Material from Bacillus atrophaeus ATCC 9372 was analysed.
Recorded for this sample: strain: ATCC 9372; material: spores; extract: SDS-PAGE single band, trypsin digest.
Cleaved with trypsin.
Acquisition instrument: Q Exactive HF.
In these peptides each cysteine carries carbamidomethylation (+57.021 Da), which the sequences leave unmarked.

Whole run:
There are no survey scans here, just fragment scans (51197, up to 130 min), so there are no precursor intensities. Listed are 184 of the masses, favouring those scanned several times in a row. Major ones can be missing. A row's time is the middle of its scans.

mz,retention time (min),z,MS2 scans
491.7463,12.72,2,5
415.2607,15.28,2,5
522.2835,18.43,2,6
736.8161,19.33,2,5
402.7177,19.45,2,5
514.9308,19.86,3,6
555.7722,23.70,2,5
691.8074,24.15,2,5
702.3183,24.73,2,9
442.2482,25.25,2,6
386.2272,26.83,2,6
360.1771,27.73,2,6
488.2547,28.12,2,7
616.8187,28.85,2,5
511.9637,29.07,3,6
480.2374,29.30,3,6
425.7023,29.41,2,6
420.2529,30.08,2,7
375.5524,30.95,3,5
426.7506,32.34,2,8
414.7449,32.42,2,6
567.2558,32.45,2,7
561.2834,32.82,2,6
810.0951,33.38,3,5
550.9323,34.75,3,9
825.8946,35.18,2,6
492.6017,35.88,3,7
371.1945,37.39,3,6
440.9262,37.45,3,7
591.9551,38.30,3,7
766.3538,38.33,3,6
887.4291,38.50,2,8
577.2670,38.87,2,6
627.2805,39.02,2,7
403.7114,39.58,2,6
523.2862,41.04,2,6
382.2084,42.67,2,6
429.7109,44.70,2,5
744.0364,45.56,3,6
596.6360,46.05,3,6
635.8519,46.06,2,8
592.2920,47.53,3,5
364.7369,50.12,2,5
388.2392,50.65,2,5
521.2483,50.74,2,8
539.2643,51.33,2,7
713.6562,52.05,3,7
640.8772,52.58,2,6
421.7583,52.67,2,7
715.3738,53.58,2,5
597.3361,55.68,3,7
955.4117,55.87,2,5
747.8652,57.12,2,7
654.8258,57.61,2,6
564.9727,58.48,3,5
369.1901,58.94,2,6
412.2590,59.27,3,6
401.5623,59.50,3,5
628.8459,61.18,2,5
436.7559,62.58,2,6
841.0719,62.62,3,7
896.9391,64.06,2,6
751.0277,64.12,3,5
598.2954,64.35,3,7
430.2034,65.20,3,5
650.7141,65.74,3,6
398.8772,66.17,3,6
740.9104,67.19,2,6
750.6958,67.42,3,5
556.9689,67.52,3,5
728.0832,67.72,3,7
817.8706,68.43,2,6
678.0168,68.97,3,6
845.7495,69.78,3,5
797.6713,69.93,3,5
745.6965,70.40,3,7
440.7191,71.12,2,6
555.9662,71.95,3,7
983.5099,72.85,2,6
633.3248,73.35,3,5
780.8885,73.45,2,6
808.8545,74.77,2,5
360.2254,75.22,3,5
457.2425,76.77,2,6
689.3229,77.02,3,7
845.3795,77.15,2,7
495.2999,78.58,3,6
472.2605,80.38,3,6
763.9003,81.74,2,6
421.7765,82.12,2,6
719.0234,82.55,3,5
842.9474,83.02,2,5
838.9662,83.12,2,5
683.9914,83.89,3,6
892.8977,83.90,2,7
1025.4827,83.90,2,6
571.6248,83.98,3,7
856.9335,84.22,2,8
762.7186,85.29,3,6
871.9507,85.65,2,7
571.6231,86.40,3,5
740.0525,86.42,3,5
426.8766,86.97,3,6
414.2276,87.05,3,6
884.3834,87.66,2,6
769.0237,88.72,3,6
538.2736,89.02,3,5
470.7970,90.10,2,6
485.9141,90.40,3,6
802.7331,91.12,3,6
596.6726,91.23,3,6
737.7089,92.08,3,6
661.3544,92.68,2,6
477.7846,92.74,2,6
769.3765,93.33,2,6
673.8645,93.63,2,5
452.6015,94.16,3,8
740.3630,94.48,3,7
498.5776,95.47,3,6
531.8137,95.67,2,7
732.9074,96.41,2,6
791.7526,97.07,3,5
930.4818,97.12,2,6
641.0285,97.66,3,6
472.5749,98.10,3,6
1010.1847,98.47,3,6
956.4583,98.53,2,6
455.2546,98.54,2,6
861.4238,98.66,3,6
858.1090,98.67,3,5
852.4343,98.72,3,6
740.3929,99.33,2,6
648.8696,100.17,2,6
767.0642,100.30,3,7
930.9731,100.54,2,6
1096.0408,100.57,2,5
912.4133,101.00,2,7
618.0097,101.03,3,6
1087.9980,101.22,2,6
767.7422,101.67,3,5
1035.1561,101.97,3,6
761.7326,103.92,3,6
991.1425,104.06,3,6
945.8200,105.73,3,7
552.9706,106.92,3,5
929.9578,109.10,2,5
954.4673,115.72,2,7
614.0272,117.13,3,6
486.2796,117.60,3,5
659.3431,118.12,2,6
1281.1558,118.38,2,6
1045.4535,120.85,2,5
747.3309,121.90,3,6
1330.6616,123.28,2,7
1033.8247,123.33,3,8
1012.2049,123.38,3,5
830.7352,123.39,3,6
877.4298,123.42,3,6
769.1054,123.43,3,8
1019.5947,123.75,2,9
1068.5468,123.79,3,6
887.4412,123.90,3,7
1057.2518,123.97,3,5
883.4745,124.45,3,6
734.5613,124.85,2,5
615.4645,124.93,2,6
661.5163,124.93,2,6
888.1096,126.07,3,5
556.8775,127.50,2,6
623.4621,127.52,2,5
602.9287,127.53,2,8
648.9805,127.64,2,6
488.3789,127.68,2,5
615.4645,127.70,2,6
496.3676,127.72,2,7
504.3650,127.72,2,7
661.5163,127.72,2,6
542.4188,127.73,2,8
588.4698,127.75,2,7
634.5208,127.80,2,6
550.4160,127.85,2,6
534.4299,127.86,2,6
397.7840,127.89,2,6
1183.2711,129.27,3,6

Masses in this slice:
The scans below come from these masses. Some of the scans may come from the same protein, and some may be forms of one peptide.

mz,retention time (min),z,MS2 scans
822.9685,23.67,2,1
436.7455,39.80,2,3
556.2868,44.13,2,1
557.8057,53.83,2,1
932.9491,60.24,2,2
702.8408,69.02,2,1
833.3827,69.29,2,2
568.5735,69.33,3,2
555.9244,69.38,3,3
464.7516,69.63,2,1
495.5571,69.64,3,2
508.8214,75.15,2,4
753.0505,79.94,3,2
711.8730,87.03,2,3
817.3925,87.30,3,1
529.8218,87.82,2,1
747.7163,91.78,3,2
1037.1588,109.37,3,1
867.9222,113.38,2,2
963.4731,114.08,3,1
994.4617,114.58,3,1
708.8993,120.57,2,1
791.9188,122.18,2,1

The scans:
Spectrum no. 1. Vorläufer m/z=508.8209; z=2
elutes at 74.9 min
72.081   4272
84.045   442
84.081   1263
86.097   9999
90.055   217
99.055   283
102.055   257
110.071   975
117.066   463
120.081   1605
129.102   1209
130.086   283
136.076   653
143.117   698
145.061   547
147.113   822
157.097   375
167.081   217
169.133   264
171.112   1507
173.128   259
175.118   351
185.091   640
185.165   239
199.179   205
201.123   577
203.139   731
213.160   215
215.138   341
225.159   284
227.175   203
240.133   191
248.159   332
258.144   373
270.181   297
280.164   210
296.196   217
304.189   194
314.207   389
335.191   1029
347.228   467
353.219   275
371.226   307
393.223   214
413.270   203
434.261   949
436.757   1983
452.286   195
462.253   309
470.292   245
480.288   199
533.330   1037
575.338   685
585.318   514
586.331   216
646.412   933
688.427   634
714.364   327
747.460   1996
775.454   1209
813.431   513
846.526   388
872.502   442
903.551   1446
Fragment ions: y1 +K at 147.11, y2 +T at 248.16, y3 +S at 335.19, y4 +V at 434.26, y5 +V at 533.33, y6 +L at 646.41, y7 +T at 747.46, y8 +V at 846.53, y9 +G at 903.55, b2 +IG at 171.11, b3 +V at 270.18, b4 +T at 371.23, y1-H2O at 129.10, y1-NH3 at 130.09, b4-H2O at 353.22, a2 at 143.12, internal-GV at 157.10, internal-VT-CO at 173.13, internal-LV-CO at 185.17, internal-VT at 201.12, internal-LV at 213.16, internal-TL at 215.14, internal-GVT-H2O at 240.13, internal-GVT at 258.14, internal-VTL-H2O at 296.20, internal-VTL at 314.21, imm. V at 72.08, imm. K-NH3 at 84.08, imm. L/I at 86.10
Candidate peptides: {"IGVTLVVSTK": 0.99}

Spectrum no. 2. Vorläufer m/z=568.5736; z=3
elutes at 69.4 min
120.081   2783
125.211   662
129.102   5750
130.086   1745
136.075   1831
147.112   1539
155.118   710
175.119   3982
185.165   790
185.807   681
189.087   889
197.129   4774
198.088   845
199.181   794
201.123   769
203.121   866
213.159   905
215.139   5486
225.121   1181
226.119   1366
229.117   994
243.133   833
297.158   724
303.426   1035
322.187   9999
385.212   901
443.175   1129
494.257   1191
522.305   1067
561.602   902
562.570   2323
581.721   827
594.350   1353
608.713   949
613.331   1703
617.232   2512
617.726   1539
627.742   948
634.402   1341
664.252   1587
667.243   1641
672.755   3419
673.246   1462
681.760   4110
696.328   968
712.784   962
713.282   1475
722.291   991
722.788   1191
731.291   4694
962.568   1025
Fragment ions: y1 +K at 147.11, y4 +PYS at 494.26, y9^2+ at 581.72, y10^2+ +A at 617.23, y11^2+ +E at 681.76, y12^2+ +V at 731.29, b2 +EL at 243.13, b6 at 613.33, y1-H2O at 129.10, y1-NH3 at 130.09, y10-NH3^2+ at 608.71, y11-H2O^2+ at 672.76, y11-NH3^2+ at 673.25, y12-H2O^2+ at 722.29, y12-NH3^2+ at 722.79, b2-H2O at 225.12, b8-H2O^2+ at 443.18, a2 at 215.14, parent-H2O^3+ at 562.57, internal-LV-CO at 185.17, internal-VE-CO at 201.12, internal-LV at 213.16, internal-VE at 229.12, imm. F at 120.08, imm. Y at 136.08
Candidate peptides: {"ELVEAAHDFCPYSK with a calcium ion in place of two protons (+37.947 Da); the site is not settled": 0.90}

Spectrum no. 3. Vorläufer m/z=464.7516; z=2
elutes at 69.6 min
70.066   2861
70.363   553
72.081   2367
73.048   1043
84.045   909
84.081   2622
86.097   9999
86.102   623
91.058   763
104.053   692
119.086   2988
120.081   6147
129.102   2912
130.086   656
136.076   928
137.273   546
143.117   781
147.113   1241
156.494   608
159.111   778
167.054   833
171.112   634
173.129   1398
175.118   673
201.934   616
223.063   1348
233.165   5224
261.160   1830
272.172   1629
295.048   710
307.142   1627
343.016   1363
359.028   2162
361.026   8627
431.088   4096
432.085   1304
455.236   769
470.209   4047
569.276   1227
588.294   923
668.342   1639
Fragment ions: y1 +K at 147.11, y2 +C at 307.14, y3 +Y at 470.21, y4 +V at 569.28, y5 +V at 668.34, b2 +FL at 261.16, y1-H2O at 129.10, y1-NH3 at 130.09, a2 at 233.17, imm. V at 72.08, imm. K-NH3 at 84.08, imm. L/I at 86.10, imm. F at 120.08, imm. Y at 136.08
Candidate peptides: {"FLVVYCK": 0.99}

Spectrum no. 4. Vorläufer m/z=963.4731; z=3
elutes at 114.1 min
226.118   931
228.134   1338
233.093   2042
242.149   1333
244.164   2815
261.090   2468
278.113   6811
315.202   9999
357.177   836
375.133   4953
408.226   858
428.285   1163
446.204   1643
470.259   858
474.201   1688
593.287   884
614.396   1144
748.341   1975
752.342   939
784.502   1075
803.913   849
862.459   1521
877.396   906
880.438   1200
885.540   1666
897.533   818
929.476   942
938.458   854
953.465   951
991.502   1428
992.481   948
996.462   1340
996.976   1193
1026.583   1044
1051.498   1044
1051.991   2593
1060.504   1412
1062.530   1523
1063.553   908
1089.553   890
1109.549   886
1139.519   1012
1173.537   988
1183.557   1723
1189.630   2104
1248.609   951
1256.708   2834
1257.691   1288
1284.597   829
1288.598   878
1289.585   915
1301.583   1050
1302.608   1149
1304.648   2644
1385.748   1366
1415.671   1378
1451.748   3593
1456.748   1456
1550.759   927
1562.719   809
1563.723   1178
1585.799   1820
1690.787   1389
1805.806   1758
Fragment ions: nothing assigned
Candidate peptides: no peptide assigned

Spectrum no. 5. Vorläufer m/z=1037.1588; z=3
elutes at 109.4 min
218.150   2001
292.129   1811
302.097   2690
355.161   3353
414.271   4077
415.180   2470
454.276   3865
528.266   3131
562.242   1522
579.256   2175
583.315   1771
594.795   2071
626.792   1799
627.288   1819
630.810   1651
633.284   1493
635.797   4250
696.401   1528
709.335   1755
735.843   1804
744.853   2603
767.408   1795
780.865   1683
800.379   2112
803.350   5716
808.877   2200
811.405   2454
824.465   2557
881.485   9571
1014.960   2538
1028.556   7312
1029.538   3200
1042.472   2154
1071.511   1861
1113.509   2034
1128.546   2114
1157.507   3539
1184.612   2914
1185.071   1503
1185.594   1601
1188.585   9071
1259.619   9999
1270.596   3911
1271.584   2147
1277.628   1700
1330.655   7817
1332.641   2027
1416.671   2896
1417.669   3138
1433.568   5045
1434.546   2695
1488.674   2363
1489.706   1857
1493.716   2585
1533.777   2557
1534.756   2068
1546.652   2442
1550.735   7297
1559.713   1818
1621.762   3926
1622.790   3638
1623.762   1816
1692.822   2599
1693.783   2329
Fragment ions: y2 +AK at 218.15, y4 +HV at 454.28, y5 +E at 583.32, y6 +L at 696.40, y8 +GA at 824.47, y9 +G at 881.49, y10 +F at 1028.56, y11 +C at 1188.59, y11^2+ at 594.80, y12 +A at 1259.62, y13 +A at 1330.66, y14 +Y at 1493.72, y15 +G at 1550.74, y16 +A at 1621.76, y16^2+ at 811.41, y17 +A at 1692.82, b8 at 803.35, b11 +PEQ at 1157.51, b11^2+ at 579.26, b12 +L at 1270.60, b12^2+ at 635.80, b13 +F at 1417.67, b13^2+ at 709.34, b14 +A at 1488.67, b14^2+ at 744.85, b15 +A at 1559.71, b16^2+ +G at 808.88, b12-H2O^2+ at 626.79, b12-NH3^2+ at 627.29, b14-H2O^2+ at 735.84, b16-NH3^2+ at 800.38, internal-AGY at 292.13, internal-DGE at 302.10, internal-PEQ at 355.16
Candidate peptides: {"KDGETGTNPEQLFAAGYAACFGGALEHVAK": 0.99}

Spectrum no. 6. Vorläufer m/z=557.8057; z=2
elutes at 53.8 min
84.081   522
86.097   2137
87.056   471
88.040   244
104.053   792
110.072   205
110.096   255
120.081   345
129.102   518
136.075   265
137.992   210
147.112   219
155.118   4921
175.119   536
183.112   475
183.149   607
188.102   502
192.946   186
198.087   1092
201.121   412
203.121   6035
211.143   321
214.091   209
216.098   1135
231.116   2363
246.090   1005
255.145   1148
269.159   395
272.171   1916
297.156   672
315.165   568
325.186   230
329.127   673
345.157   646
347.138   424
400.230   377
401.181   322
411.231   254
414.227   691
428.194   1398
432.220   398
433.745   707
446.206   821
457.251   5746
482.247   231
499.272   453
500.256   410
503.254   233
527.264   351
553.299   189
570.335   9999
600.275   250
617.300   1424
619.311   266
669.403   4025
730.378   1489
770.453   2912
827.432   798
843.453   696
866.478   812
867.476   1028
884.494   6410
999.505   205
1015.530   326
Fragment ions: y1 +R at 175.12, y2 +P at 272.17, y3 +Q at 400.23, y4 +G at 457.25, y5 +L at 570.34, y6 +V at 669.40, y7 +T at 770.45, y8 +N at 884.49, y9 +M at 1015.53, b2 +VM at 231.12, b3 +N at 345.16, b4 +T at 446.21, y2-NH3 at 255.15, y8-H2O at 866.48, y8-H2O^2+ at 433.75, b4-H2O at 428.19, b5-H2O at 527.26, a2 at 203.12, internal-TV-H2O at 183.11, internal-NT-CO at 188.10, internal-NT-H2O at 198.09, internal-TV at 201.12, internal-NT at 216.10, internal-MN at 246.09, internal-NTV-H2O at 297.16, internal-NTV at 315.17, internal-MNT-H2O at 329.13, internal-MNT at 347.14, imm. L/I at 86.10, imm. N at 87.06, imm. M at 104.05
Candidate peptides: {"VMNTVLGQPR": 0.99}

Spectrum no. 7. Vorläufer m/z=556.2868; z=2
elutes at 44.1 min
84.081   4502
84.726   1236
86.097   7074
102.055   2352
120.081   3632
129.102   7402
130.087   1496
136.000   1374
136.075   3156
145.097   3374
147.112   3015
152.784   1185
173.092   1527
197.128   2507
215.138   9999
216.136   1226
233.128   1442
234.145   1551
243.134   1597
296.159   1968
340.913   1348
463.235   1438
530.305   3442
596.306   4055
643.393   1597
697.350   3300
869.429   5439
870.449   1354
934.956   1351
Fragment ions: y1 +K at 147.11, y2 +S at 234.15, y6 at 596.31, y7 +T at 697.35, y9 +AT at 869.43, b2 +EI at 243.13, y1-H2O at 129.10, y1-NH3 at 130.09, y2-H2O at 216.14, b3-H2O at 296.16, a1 at 102.06, a2 at 215.14, internal-AT-CO at 145.10, internal-AT at 173.09, imm. K-NH3 at 84.08, imm. L/I at 86.10, imm. F at 120.08
Candidate peptides: {"EIATTGTGFSK": 0.99}

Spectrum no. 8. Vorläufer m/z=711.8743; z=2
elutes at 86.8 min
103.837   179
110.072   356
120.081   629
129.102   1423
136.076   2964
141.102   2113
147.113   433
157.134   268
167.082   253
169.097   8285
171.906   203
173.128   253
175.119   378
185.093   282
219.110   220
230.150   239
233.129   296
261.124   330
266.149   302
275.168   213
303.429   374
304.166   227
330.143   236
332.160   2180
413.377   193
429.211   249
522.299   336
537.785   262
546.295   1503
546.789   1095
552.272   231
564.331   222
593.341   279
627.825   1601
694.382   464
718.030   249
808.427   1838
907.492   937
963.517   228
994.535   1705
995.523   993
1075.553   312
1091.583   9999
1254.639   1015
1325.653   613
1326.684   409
Fragment ions: y1 +R at 175.12, y4 +SFI at 522.30, y5 +A at 593.34, y6 +T at 694.38, y7 +N at 808.43, y8 +V at 907.49, y9 +S at 994.54, y10 +P at 1091.58, y10^2+ at 546.30, y11 +Y at 1254.64, y11^2+ at 627.83, b2 +PA at 169.10, b3 +Y at 332.16, b4 +P at 429.21, y10-NH3^2+ at 537.79, a2 at 141.10, a3 at 304.17, internal-PS-H2O at 167.08, internal-PS at 185.09, internal-YP-CO at 233.13, internal-YP at 261.12, imm. F at 120.08, imm. Y at 136.08
Candidate peptides: {"PAYPSVNTASFIR": 0.99}

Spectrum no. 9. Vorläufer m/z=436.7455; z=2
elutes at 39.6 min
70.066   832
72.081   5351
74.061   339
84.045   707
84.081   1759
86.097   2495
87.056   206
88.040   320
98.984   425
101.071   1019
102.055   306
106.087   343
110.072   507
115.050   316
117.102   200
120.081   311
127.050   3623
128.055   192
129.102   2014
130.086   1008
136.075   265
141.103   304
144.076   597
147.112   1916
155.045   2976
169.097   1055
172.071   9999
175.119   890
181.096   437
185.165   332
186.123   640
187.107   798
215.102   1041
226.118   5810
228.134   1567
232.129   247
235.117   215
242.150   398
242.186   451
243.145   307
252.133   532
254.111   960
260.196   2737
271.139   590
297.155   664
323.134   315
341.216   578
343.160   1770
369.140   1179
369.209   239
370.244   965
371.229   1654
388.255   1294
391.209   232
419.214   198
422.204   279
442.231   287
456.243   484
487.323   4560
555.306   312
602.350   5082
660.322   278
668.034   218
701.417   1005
Fragment ions: y1 +K at 147.11, y2 +L at 260.20, y3 +Q at 388.26, y4 +V at 487.32, y5 +D at 602.35, y6 +V at 701.42, b2 +GN at 172.07, b3 +V at 271.14, y1-H2O at 129.10, y1-NH3 at 130.09, y2-H2O at 242.19, y3-H2O at 370.24, y3-NH3 at 371.23, b2-NH3 at 155.05, b3-NH3 at 254.11, b4-NH3 at 369.14, a2 at 144.08, a3 at 243.15, internal-VD-CO at 187.11, internal-VD at 215.10, internal-VQ at 228.13, internal-QL at 242.15, internal-VQL at 341.22, internal-DVQ at 343.16, internal-VDVQ at 442.23, internal-DVQL at 456.24, imm. V at 72.08, imm. Q-NH3 at 84.05, imm. K-NH3 at 84.08, imm. L/I at 86.10, imm. N at 87.06, imm. D at 88.04, imm. Q at 101.07
Candidate peptides: {"GNVDVQLK": 0.99}

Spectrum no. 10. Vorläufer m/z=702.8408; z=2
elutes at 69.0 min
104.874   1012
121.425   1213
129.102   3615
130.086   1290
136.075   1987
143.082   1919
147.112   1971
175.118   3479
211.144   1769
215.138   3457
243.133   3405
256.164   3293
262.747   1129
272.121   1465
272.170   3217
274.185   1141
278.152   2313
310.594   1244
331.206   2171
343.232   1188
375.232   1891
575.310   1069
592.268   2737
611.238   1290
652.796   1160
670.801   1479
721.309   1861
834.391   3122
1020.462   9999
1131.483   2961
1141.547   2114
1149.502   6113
Fragment ions: y1 +K at 147.11, y2 +M at 278.15, y5 +NAE at 592.27, y6 +E at 721.31, y7 +L at 834.39, y9 +GE at 1020.46, y10 +E at 1149.50, b2 +AA at 143.08, b3 +I at 256.16, y1-H2O at 129.10, y1-NH3 at 130.09, y10-H2O at 1131.48, internal-IE-CO at 215.14, internal-IE at 243.13
Candidate peptides: {"AAIEGELENAEMK": 0.99}

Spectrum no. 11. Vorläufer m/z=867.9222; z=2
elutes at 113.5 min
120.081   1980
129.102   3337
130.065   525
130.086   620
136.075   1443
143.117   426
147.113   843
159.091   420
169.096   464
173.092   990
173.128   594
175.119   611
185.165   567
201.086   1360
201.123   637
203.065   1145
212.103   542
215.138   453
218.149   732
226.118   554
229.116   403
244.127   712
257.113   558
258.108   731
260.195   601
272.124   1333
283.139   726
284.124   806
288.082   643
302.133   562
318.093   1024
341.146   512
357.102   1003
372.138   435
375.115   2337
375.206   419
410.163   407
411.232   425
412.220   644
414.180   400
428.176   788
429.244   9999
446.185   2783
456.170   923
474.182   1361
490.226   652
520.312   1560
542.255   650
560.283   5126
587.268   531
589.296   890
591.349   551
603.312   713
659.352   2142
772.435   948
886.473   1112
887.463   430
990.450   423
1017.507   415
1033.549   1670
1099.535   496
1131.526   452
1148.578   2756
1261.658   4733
Fragment ions: y1 +K at 147.11, y2 +A at 218.15, y4 +PN at 429.24, y5 +M at 560.28, y6 +V at 659.35, y7 +I at 772.44, y8 +N at 886.47, y9 +F at 1033.55, y10 +D at 1148.58, y11 +L at 1261.66, b2 +SD at 203.07, b3 +D at 318.09, b4 +G at 375.12, b5 +V at 474.18, b6 +L at 587.27, y1-H2O at 129.10, y1-NH3 at 130.09, y2-NH3 at 201.12, y4-H2O at 411.23, y4-NH3 at 412.22, b4-H2O at 357.10, b5-H2O at 456.17, a5 at 446.19, internal-PN at 212.10, internal-LD at 229.12, internal-DGV at 272.12, internal-PNA at 283.14, internal-DDG at 288.08, internal-MPNA at 414.18, internal-LDFN at 490.23, imm. F at 120.08
Candidate peptides: {"SDDGVLDFNIVMPNAK": 0.99}

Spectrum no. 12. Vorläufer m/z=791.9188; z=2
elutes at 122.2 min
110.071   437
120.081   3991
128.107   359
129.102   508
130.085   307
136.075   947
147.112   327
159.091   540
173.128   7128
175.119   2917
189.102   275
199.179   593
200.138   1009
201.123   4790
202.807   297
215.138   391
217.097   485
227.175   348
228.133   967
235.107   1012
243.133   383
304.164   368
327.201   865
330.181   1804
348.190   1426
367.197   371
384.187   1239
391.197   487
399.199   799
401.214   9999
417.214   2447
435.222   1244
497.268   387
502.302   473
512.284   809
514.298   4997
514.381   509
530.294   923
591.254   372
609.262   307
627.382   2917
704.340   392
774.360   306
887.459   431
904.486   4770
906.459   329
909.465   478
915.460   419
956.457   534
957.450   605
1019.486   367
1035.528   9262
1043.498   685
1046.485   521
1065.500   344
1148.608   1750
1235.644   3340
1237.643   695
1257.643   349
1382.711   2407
Fragment ions: y1 +R at 175.12, y2 +E at 304.16, y3 +P at 401.21, y4 +L at 514.30, y5 +L at 627.38, y7 +NY at 904.49, y8 +M at 1035.53, y9 +I at 1148.61, y10 +S at 1235.64, y11 +F at 1382.71, b2 +SI at 201.12, b3 +F at 348.19, b4 +S at 435.22, b8 at 956.46, y3-NH3 at 384.19, y4-NH3 at 497.27, y7-NH3 at 887.46, b3-H2O at 330.18, b4-H2O at 417.21, b5-H2O at 530.29, a2 at 173.13, internal-LL-CO at 199.18, internal-FS-H2O at 217.10, internal-LL at 227.18, internal-FS at 235.11, internal-NYL at 391.20, imm. F at 120.08, imm. Y at 136.08
Candidate peptides: {"SIFSIMNYLLPER": 0.99}

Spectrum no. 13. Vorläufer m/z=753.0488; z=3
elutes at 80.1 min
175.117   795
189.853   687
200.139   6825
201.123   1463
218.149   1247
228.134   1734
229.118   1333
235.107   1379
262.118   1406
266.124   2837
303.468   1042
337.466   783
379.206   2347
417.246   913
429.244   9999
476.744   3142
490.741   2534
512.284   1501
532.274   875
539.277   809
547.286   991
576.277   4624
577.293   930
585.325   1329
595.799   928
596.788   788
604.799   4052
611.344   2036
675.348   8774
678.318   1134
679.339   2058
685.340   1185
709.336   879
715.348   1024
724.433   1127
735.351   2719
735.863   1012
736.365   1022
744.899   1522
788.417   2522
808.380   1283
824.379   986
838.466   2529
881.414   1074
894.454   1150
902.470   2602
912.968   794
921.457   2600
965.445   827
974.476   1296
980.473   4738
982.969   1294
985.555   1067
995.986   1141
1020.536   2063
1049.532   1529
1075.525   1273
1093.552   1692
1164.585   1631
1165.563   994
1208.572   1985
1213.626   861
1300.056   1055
Fragment ions: y2 +AK at 218.15, y4 +PN at 429.24, y5 +M(+15.99) at 576.28, y6 +V at 675.35, y7 +I at 788.42, y8 +N at 902.47, y9 +F at 1049.53, y10 +D at 1164.59, b3 +AGH at 266.12, b4 +I at 379.21, b8 at 824.38, b9 +G at 881.41, b10 +V at 980.47, b10^2+ at 490.74, b11 +L at 1093.55, b11^2+ at 547.29, b12 +D at 1208.57, b12^2+ at 604.80, b13^2+ +F at 678.32, b14^2+ +N at 735.35, y2-H2O at 200.14, y2-NH3 at 201.12, y6-CH4SO at 611.34, y7-CH4SO at 724.43, b12-H2O^2+ at 595.80, internal-NI at 228.13, internal-LD at 229.12, internal-FN at 262.12
Candidate peptides: {"AGHIKSDDGVLDFNIVM(+15.99)PNAK": 0.99}

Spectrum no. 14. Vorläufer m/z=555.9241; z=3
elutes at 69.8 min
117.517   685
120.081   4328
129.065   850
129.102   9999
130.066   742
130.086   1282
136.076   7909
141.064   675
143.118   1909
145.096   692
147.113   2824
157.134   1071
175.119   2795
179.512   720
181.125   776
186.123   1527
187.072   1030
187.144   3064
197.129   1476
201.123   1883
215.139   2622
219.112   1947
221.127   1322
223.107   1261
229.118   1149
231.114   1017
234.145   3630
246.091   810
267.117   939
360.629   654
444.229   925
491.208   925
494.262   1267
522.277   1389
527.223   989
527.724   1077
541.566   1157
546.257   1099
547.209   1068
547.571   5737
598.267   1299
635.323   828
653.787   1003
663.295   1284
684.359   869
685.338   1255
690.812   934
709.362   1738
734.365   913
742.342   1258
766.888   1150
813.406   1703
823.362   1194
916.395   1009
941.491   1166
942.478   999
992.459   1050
Relative to scan 2, this peptide measures about 37.95 Da lighter. The peaks in common include scan 2's y1 and y4. Moved by the same mass, divided by the ion's charge: scan 2's y10^2+ to 598.27.
Fragment ions: y1 +K at 147.11, y2 +S at 234.15, y4 +PY at 494.26, y7 +DFC at 916.40, y8^2+ +H at 527.22, y10^2+ +AA at 598.27, y1-H2O at 129.10, y1-NH3 at 130.09, y11-H2O^2+ at 653.79, a2 at 215.14, imm. F at 120.08, imm. Y at 136.08, y8^2+ isotope at 527.72
Candidate peptides: {"ELVEAAHDFCPYSK": 0.90}

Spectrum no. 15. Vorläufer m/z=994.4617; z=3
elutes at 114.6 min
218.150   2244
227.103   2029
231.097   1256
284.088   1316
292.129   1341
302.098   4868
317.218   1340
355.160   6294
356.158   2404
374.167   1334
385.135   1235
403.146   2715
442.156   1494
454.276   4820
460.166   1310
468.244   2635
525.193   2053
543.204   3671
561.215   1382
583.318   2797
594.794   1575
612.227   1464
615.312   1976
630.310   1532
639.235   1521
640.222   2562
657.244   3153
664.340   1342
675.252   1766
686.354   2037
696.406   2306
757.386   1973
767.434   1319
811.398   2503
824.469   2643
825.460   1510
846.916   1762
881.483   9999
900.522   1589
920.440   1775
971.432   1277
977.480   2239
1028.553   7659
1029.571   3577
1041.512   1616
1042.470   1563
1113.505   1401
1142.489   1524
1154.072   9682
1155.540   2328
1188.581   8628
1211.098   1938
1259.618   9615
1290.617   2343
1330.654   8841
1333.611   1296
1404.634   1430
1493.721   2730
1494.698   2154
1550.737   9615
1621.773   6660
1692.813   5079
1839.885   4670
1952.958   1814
Compared with scan 5, the neutral mass is about 128.09 Da lighter. Recurring here: scan 5's y11^2+, y12, y13, y14, y15, y16, y16^2+ and y17. Shifted by that mass: that scan's b8 to 675.25 (b7 here), b12 to 1142.49 (b11 here).
Fragment ions: y2 +AK at 218.15, y3 +V at 317.22, y4 +H at 454.28, y5 +E at 583.32, y6 +L at 696.41, y7 +A at 767.43, y8 +G at 824.47, y9 +G at 881.48, y10 +F at 1028.55, y11 +C at 1188.58, y11^2+ at 594.79, y12 +A at 1259.62, y12^2+ at 630.31, y13 +A at 1330.65, y14 +Y at 1493.72, y15 +G at 1550.74, y16 +A at 1621.77, y16^2+ at 811.40, y17 +A at 1692.81, y17^2+ at 846.92, y18 +F at 1839.89, y18^2+ at 920.44, y19 +L at 1952.96, y22^2+ +PEQ at 1154.07, y23^2+ +N at 1211.10, b3 +DGE at 302.10, b4 +T at 403.15, b5 +G at 460.17, b6 +T at 561.22, b7 +N at 675.25, b11 at 1142.49, b3-H2O at 284.09, b4-H2O at 385.14, b5-H2O at 442.16, b6-H2O at 543.20, b7-H2O at 657.24, internal-PE at 227.10, internal-ET at 231.10, internal-AGY at 292.13, internal-PEQ at 355.16, internal-TGTN at 374.17, internal-PEQL at 468.24, internal-PEQLF at 615.31, internal-PEQLFA at 686.35
Candidate peptides: {"DGETGTNPEQLFAAGYAACFGGALEHVAK": 0.99}

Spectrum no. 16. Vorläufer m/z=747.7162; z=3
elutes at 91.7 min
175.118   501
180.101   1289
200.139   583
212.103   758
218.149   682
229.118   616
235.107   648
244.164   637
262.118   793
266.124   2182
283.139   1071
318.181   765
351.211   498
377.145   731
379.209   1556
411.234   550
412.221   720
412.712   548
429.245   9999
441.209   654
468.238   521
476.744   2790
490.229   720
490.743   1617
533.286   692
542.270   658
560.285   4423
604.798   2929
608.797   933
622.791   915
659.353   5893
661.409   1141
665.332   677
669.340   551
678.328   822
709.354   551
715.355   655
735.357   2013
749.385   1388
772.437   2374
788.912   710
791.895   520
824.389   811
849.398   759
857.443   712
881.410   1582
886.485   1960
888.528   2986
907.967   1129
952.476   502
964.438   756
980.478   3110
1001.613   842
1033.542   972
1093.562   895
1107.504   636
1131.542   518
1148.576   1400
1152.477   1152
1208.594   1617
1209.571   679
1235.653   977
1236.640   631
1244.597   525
Compared with scan 13, the neutral mass is about 16.00 Da lighter. Shared peaks include scan 13's b10^2+, b11, b12, b12^2+, b13^2+, b14^2+, y2 and y4. Moved by the same mass: scan 13's y5 to 560.29, y6 to 659.35, y7 to 772.44, y8 to 886.49, y9 to 1033.54.
Fragment ions: y2 +AK at 218.15, y4 +PN at 429.25, y5 +M at 560.29, y6 +V at 659.35, y7 +I at 772.44, y8 +N at 886.49, y9 +F at 1033.54, y10 +D at 1148.58, b3 +AGH at 266.12, b4 +I at 379.21, b8 at 824.39, b9 +G at 881.41, b9^2+ at 441.21, b10 +V at 980.48, b10^2+ at 490.74, b11 +L at 1093.56, b12 +D at 1208.59, b12^2+ at 604.80, b13^2+ +F at 678.33, b14^2+ +N at 735.36, b15^2+ +I at 791.90, y2-H2O at 200.14, y4-H2O at 411.23, y4-NH3 at 412.22, y10-NH3 at 1131.54, a4 at 351.21, internal-PN at 212.10, internal-LD at 229.12, internal-FN at 262.12, internal-PNA at 283.14, internal-DFN at 377.15, internal-LDFN at 490.23
Candidate peptides: {"AGHIKSDDGVLDFNIVMPNAK": 0.99}

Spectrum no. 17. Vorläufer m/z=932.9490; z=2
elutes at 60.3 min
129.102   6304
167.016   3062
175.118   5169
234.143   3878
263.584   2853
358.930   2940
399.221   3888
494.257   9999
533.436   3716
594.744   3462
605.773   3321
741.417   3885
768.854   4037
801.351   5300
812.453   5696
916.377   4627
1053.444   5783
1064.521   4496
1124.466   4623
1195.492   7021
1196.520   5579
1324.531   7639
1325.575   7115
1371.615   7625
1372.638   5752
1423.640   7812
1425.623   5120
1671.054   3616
Relative to scan 14, the neutral mass is about 199.13 Da heavier. The peaks in common include that scan's y2, y4 and y7.
Fragment ions: y2 +SK at 234.14, y4 +PY at 494.26, y6 +FC at 801.35, y7 +D at 916.38, y8 +H at 1053.44, y9 +A at 1124.47, y10 +A at 1195.49, y11 +E at 1324.53, y12 +V at 1423.64, y13^2+ +L at 768.85, b7 at 741.42, b8 +A at 812.45, b10 +HD at 1064.52, b12 +FC at 1371.62, y1-H2O at 129.10
Candidate peptides: {"AKELVEAAHDFCPYSK": 0.98}

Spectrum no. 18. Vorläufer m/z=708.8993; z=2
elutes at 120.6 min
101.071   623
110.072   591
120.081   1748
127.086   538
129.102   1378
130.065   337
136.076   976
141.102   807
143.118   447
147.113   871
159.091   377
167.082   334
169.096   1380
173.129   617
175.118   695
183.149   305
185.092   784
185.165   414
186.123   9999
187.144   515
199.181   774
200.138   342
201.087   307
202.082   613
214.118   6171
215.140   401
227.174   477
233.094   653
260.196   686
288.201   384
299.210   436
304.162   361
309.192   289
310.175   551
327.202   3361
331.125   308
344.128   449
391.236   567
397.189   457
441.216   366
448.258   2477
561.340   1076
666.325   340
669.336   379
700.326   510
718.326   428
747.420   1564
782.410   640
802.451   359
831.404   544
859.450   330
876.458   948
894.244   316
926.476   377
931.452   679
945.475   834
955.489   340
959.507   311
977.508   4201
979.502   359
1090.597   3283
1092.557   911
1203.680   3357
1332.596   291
Fragment ions: y1 +K at 147.11, y2 +L at 260.20, y3 +M at 391.24, y4 +G at 448.26, y5 +L at 561.34, y6 +W at 747.42, y7 +E at 876.46, y8 +T at 977.51, y9 +L at 1090.60, y10 +L at 1203.68, b2 +NV at 214.12, b3 +L at 327.20, y1-H2O at 129.10, y8-H2O at 959.51, b3-H2O at 309.19, b3-NH3 at 310.18, a2 at 186.12, a3 at 299.21, internal-LT-CO at 187.14, internal-LL-CO at 199.18, internal-LT at 215.14, internal-LL at 227.17, imm. W at 159.09
Candidate peptides: {"NVLLTEWLGMLK": 0.99}

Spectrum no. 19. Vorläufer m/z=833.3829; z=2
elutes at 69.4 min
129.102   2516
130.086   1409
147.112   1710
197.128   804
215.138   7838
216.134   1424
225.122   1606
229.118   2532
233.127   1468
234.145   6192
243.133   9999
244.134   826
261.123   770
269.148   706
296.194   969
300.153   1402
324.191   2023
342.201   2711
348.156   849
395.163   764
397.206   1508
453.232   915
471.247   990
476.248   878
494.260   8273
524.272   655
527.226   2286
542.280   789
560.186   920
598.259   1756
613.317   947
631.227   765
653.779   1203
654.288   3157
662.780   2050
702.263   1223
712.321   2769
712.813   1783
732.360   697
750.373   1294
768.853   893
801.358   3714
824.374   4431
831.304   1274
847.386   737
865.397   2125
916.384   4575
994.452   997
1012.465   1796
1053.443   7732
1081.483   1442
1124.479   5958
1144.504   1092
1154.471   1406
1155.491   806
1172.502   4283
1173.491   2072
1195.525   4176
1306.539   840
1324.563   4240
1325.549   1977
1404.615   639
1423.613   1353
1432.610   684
Same neutral mass as scan 14, in a different charge state and at about the same time. The peaks in common include that scan's y1, y2, y4, y7, y8^2+ and y10^2+.
Fragment ions: y1 +K at 147.11, y2 +S at 234.15, y3 +Y at 397.21, y4 +P at 494.26, y5 +C at 654.29, y6 +F at 801.36, y7 +D at 916.38, y8 +H at 1053.44, y8^2+ at 527.23, y9 +A at 1124.48, y10 +A at 1195.53, y10^2+ at 598.26, y11 +E at 1324.56, y11^2+ at 662.78, y12 +V at 1423.61, y12^2+ at 712.32, y13^2+ +L at 768.85, b2 +EL at 243.13, b3 +V at 342.20, b4 +E at 471.25, b5 +A at 542.28, b6 +A at 613.32, b7 +H at 750.37, b8 +D at 865.40, b9 +F at 1012.47, b10 +C at 1172.50, b12 +PY at 1432.61, y1-H2O at 129.10, y1-NH3 at 130.09, y2-H2O at 216.13, y4-H2O at 476.25, y11-H2O at 1306.54, y11-H2O^2+ at 653.78, b2-H2O at 225.12, b3-H2O at 324.19, b4-H2O at 453.23, b5-H2O at 524.27, b7-H2O at 732.36, b8-H2O at 847.39, b9-H2O at 994.45, b10-H2O at 1154.47, a2 at 215.14, a10 at 1144.50, a12 at 1404.62, parent-H2O^2+ at 824.37, internal-VE at 229.12, internal-PY-CO at 233.13, internal-PY at 261.12, internal-VEA at 300.15, internal-PYS at 348.16, internal-AAHD at 395.16
Candidate peptides: {"ELVEAAHDFCPYSK": 0.99}

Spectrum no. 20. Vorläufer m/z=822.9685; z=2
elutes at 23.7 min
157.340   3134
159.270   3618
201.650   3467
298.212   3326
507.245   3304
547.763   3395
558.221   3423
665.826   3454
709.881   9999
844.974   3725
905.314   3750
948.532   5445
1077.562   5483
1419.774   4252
Fragment ions: y8 at 948.53, y13^2+ at 709.88, b3 +IIA at 298.21
Candidate peptides: {"IIAAAQESKTETVKR": 0.60, "something else": 0.40}

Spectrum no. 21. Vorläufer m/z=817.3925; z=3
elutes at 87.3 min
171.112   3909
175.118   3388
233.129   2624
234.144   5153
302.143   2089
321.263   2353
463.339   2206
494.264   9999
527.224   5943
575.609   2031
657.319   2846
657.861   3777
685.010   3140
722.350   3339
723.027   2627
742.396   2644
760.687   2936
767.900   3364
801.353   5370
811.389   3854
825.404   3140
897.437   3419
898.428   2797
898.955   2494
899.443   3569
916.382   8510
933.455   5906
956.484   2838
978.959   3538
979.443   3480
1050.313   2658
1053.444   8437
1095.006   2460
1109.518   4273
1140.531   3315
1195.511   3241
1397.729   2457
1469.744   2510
Against scan 17, this peptide measures about 585.27 Da heavier. Shared peaks include that scan's y2, y4, y6, y7, y8 and y10. Moved by the same mass: scan 17's b8 to 1397.73 (b14 here).
Fragment ions: y2 +SK at 234.14, y4 +PY at 494.26, y6 +FC at 801.35, y7 +D at 916.38, y8 +H at 1053.44, y8^2+ at 527.22, y10 +AA at 1195.51, y15^2+ at 897.44, y19^3+ at 722.35, y20^2+ +D at 1140.53, y20^3+ at 760.69, b2 +GL at 171.11, b7 at 657.32, b14 at 1397.73, b15^2+ +H at 767.90, b16^2+ +D at 825.40, b17^2+ +F at 898.96, b18^2+ +C at 978.96, parent-H2O^3+ at 811.39
Candidate peptides: {"GLDDGKAKELVEAAHDFCPYSK": 0.90}

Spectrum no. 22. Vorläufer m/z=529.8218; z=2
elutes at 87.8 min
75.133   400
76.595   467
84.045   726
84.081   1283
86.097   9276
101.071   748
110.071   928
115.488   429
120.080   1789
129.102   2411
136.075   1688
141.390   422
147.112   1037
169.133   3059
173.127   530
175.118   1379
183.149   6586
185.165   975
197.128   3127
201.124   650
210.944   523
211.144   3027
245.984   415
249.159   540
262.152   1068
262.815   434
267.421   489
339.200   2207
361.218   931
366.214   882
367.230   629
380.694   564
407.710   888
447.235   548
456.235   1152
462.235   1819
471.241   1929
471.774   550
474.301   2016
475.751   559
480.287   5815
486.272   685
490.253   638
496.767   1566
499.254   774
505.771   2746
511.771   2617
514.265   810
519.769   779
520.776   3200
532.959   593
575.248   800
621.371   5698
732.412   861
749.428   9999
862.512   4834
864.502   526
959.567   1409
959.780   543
Fragment ions: y1 +R at 175.12, y2 +S at 262.15, y3 +V at 361.22, y4 +I at 474.30, y5 +F at 621.37, y6 +Q at 749.43, y7 +I at 862.51, y8 +P at 959.57, y8^2+ at 480.29, b2 +VP at 197.13, y6-H2O^2+ at 366.21, y8-NH3^2+ at 471.77, a2 at 169.13, internal-PI-CO at 183.15, internal-PI at 211.14, internal-PIQ at 339.20, internal-PIQF at 486.27, imm. Q-NH3 at 84.05, imm. L/I at 86.10, imm. Q at 101.07, imm. F at 120.08
Candidate peptides: {"VPIQFIVSR": 0.99}

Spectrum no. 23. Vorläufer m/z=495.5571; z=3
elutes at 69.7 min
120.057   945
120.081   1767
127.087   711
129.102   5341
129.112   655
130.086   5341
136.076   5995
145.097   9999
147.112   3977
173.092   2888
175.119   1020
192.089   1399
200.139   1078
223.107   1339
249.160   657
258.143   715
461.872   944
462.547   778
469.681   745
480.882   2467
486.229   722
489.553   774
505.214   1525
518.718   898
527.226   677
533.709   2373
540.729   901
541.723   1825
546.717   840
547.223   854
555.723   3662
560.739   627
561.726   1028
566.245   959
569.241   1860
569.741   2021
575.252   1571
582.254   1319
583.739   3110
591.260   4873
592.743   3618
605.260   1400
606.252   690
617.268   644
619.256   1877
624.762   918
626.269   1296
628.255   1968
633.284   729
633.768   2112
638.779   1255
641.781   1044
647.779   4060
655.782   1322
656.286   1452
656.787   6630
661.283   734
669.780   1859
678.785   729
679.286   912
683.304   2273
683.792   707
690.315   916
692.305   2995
Fragment ions: nothing assigned
Candidate peptides: none found

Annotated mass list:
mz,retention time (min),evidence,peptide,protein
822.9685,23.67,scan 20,IIAAAQESKTETVKR (uncertain),"Inner spore coat protein (A0ABM5M0W4), if the peptide is right"
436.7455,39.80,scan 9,GNVDVQLK,Organic hydroperoxide resistance reductase B (A0ABM5LV27)
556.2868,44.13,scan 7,EIATTGTGFSK,Nucleic-acid-binding protein containing Zn-ribbon domain (DUF2082) (A0ABM5LY38)
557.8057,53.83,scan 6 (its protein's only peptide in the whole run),VMNTVLGQPR,YqgO (A0ABN3ZC28) (rests on one peptide)
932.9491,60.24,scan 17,AKELVEAAHDFCPYSK,Organic hydroperoxide resistance reductase B (A0ABM5LV27)
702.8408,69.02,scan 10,AAIEGELENAEMK,pckA
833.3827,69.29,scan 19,ELVEAAHDFCPYSK,Organic hydroperoxide resistance reductase B (A0ABM5LV27)
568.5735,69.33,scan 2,"ELVEAAHDFCPYSK and a calcium ion in place of two protons (+37.947 Da), position not fixed by the fragments",Organic hydroperoxide resistance reductase B (A0ABM5LV27)
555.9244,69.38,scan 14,ELVEAAHDFCPYSK,Organic hydroperoxide resistance reductase B (A0ABM5LV27)
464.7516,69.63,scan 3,FLVVYCK,Nucleic-acid-binding protein containing Zn-ribbon domain (DUF2082) (A0ABM5LY38)
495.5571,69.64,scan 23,unknown,-
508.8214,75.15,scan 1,IGVTLVVSTK,Organic hydroperoxide resistance reductase B (A0ABM5LV27)
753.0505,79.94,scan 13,AGHIKSDDGVLDFNIVM(+15.99)PNAK,Organic hydroperoxide resistance reductase B (A0ABM5LV27)
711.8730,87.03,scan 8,PAYPSVNTASFIR,Inner spore coat protein (A0ABM5M0W4)
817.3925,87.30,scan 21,GLDDGKAKELVEAAHDFCPYSK,Organic hydroperoxide resistance reductase B (A0ABM5LV27)
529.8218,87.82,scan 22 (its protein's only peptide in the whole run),VPIQFIVSR,Integral inner membrane protein (A0ABM5M0P9) (rests on one peptide)
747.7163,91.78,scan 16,AGHIKSDDGVLDFNIVMPNAK,Organic hydroperoxide resistance reductase B (A0ABM5LV27)
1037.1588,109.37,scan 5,KDGETGTNPEQLFAAGYAACFGGALEHVAK,Organic hydroperoxide resistance reductase B (A0ABM5LV27)
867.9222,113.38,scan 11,SDDGVLDFNIVMPNAK,Organic hydroperoxide resistance reductase B (A0ABM5LV27)
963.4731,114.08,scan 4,unknown,-
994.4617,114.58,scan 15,DGETGTNPEQLFAAGYAACFGGALEHVAK,Organic hydroperoxide resistance reductase B (A0ABM5LV27)
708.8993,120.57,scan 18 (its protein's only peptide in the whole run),NVLLTEWLGMLK,Chaperone or protease (A0ABM5LTH1) (rests on one peptide)
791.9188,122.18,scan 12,SIFSIMNYLLPER,pckA

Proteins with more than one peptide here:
- Scans 1, 2, 5, 9, 11, 13, 14, 15, 16, 17, 19 and 21: 9 peptides of Organic hydroperoxide resistance reductase B (BATR1942_04270, A0ABM5LV27). These scans cover residues 16-66, 93-124 and 128-135 of its 137 residues.
- Scans 3 and 7: 2 peptides of Nucleic-acid-binding protein containing Zn-ribbon domain (DUF2082) (BATR1942_09540, A0ABM5LY38). These scans cover residues 18-28 and 37-43 of its 68 residues.
- Scans 10 and 12: 2 peptides of Phosphoenolpyruvate carboxykinase (ATP) (pckA, A0ABM5M016). These scans cover residues 199-211 and 450-462 of its 527 residues.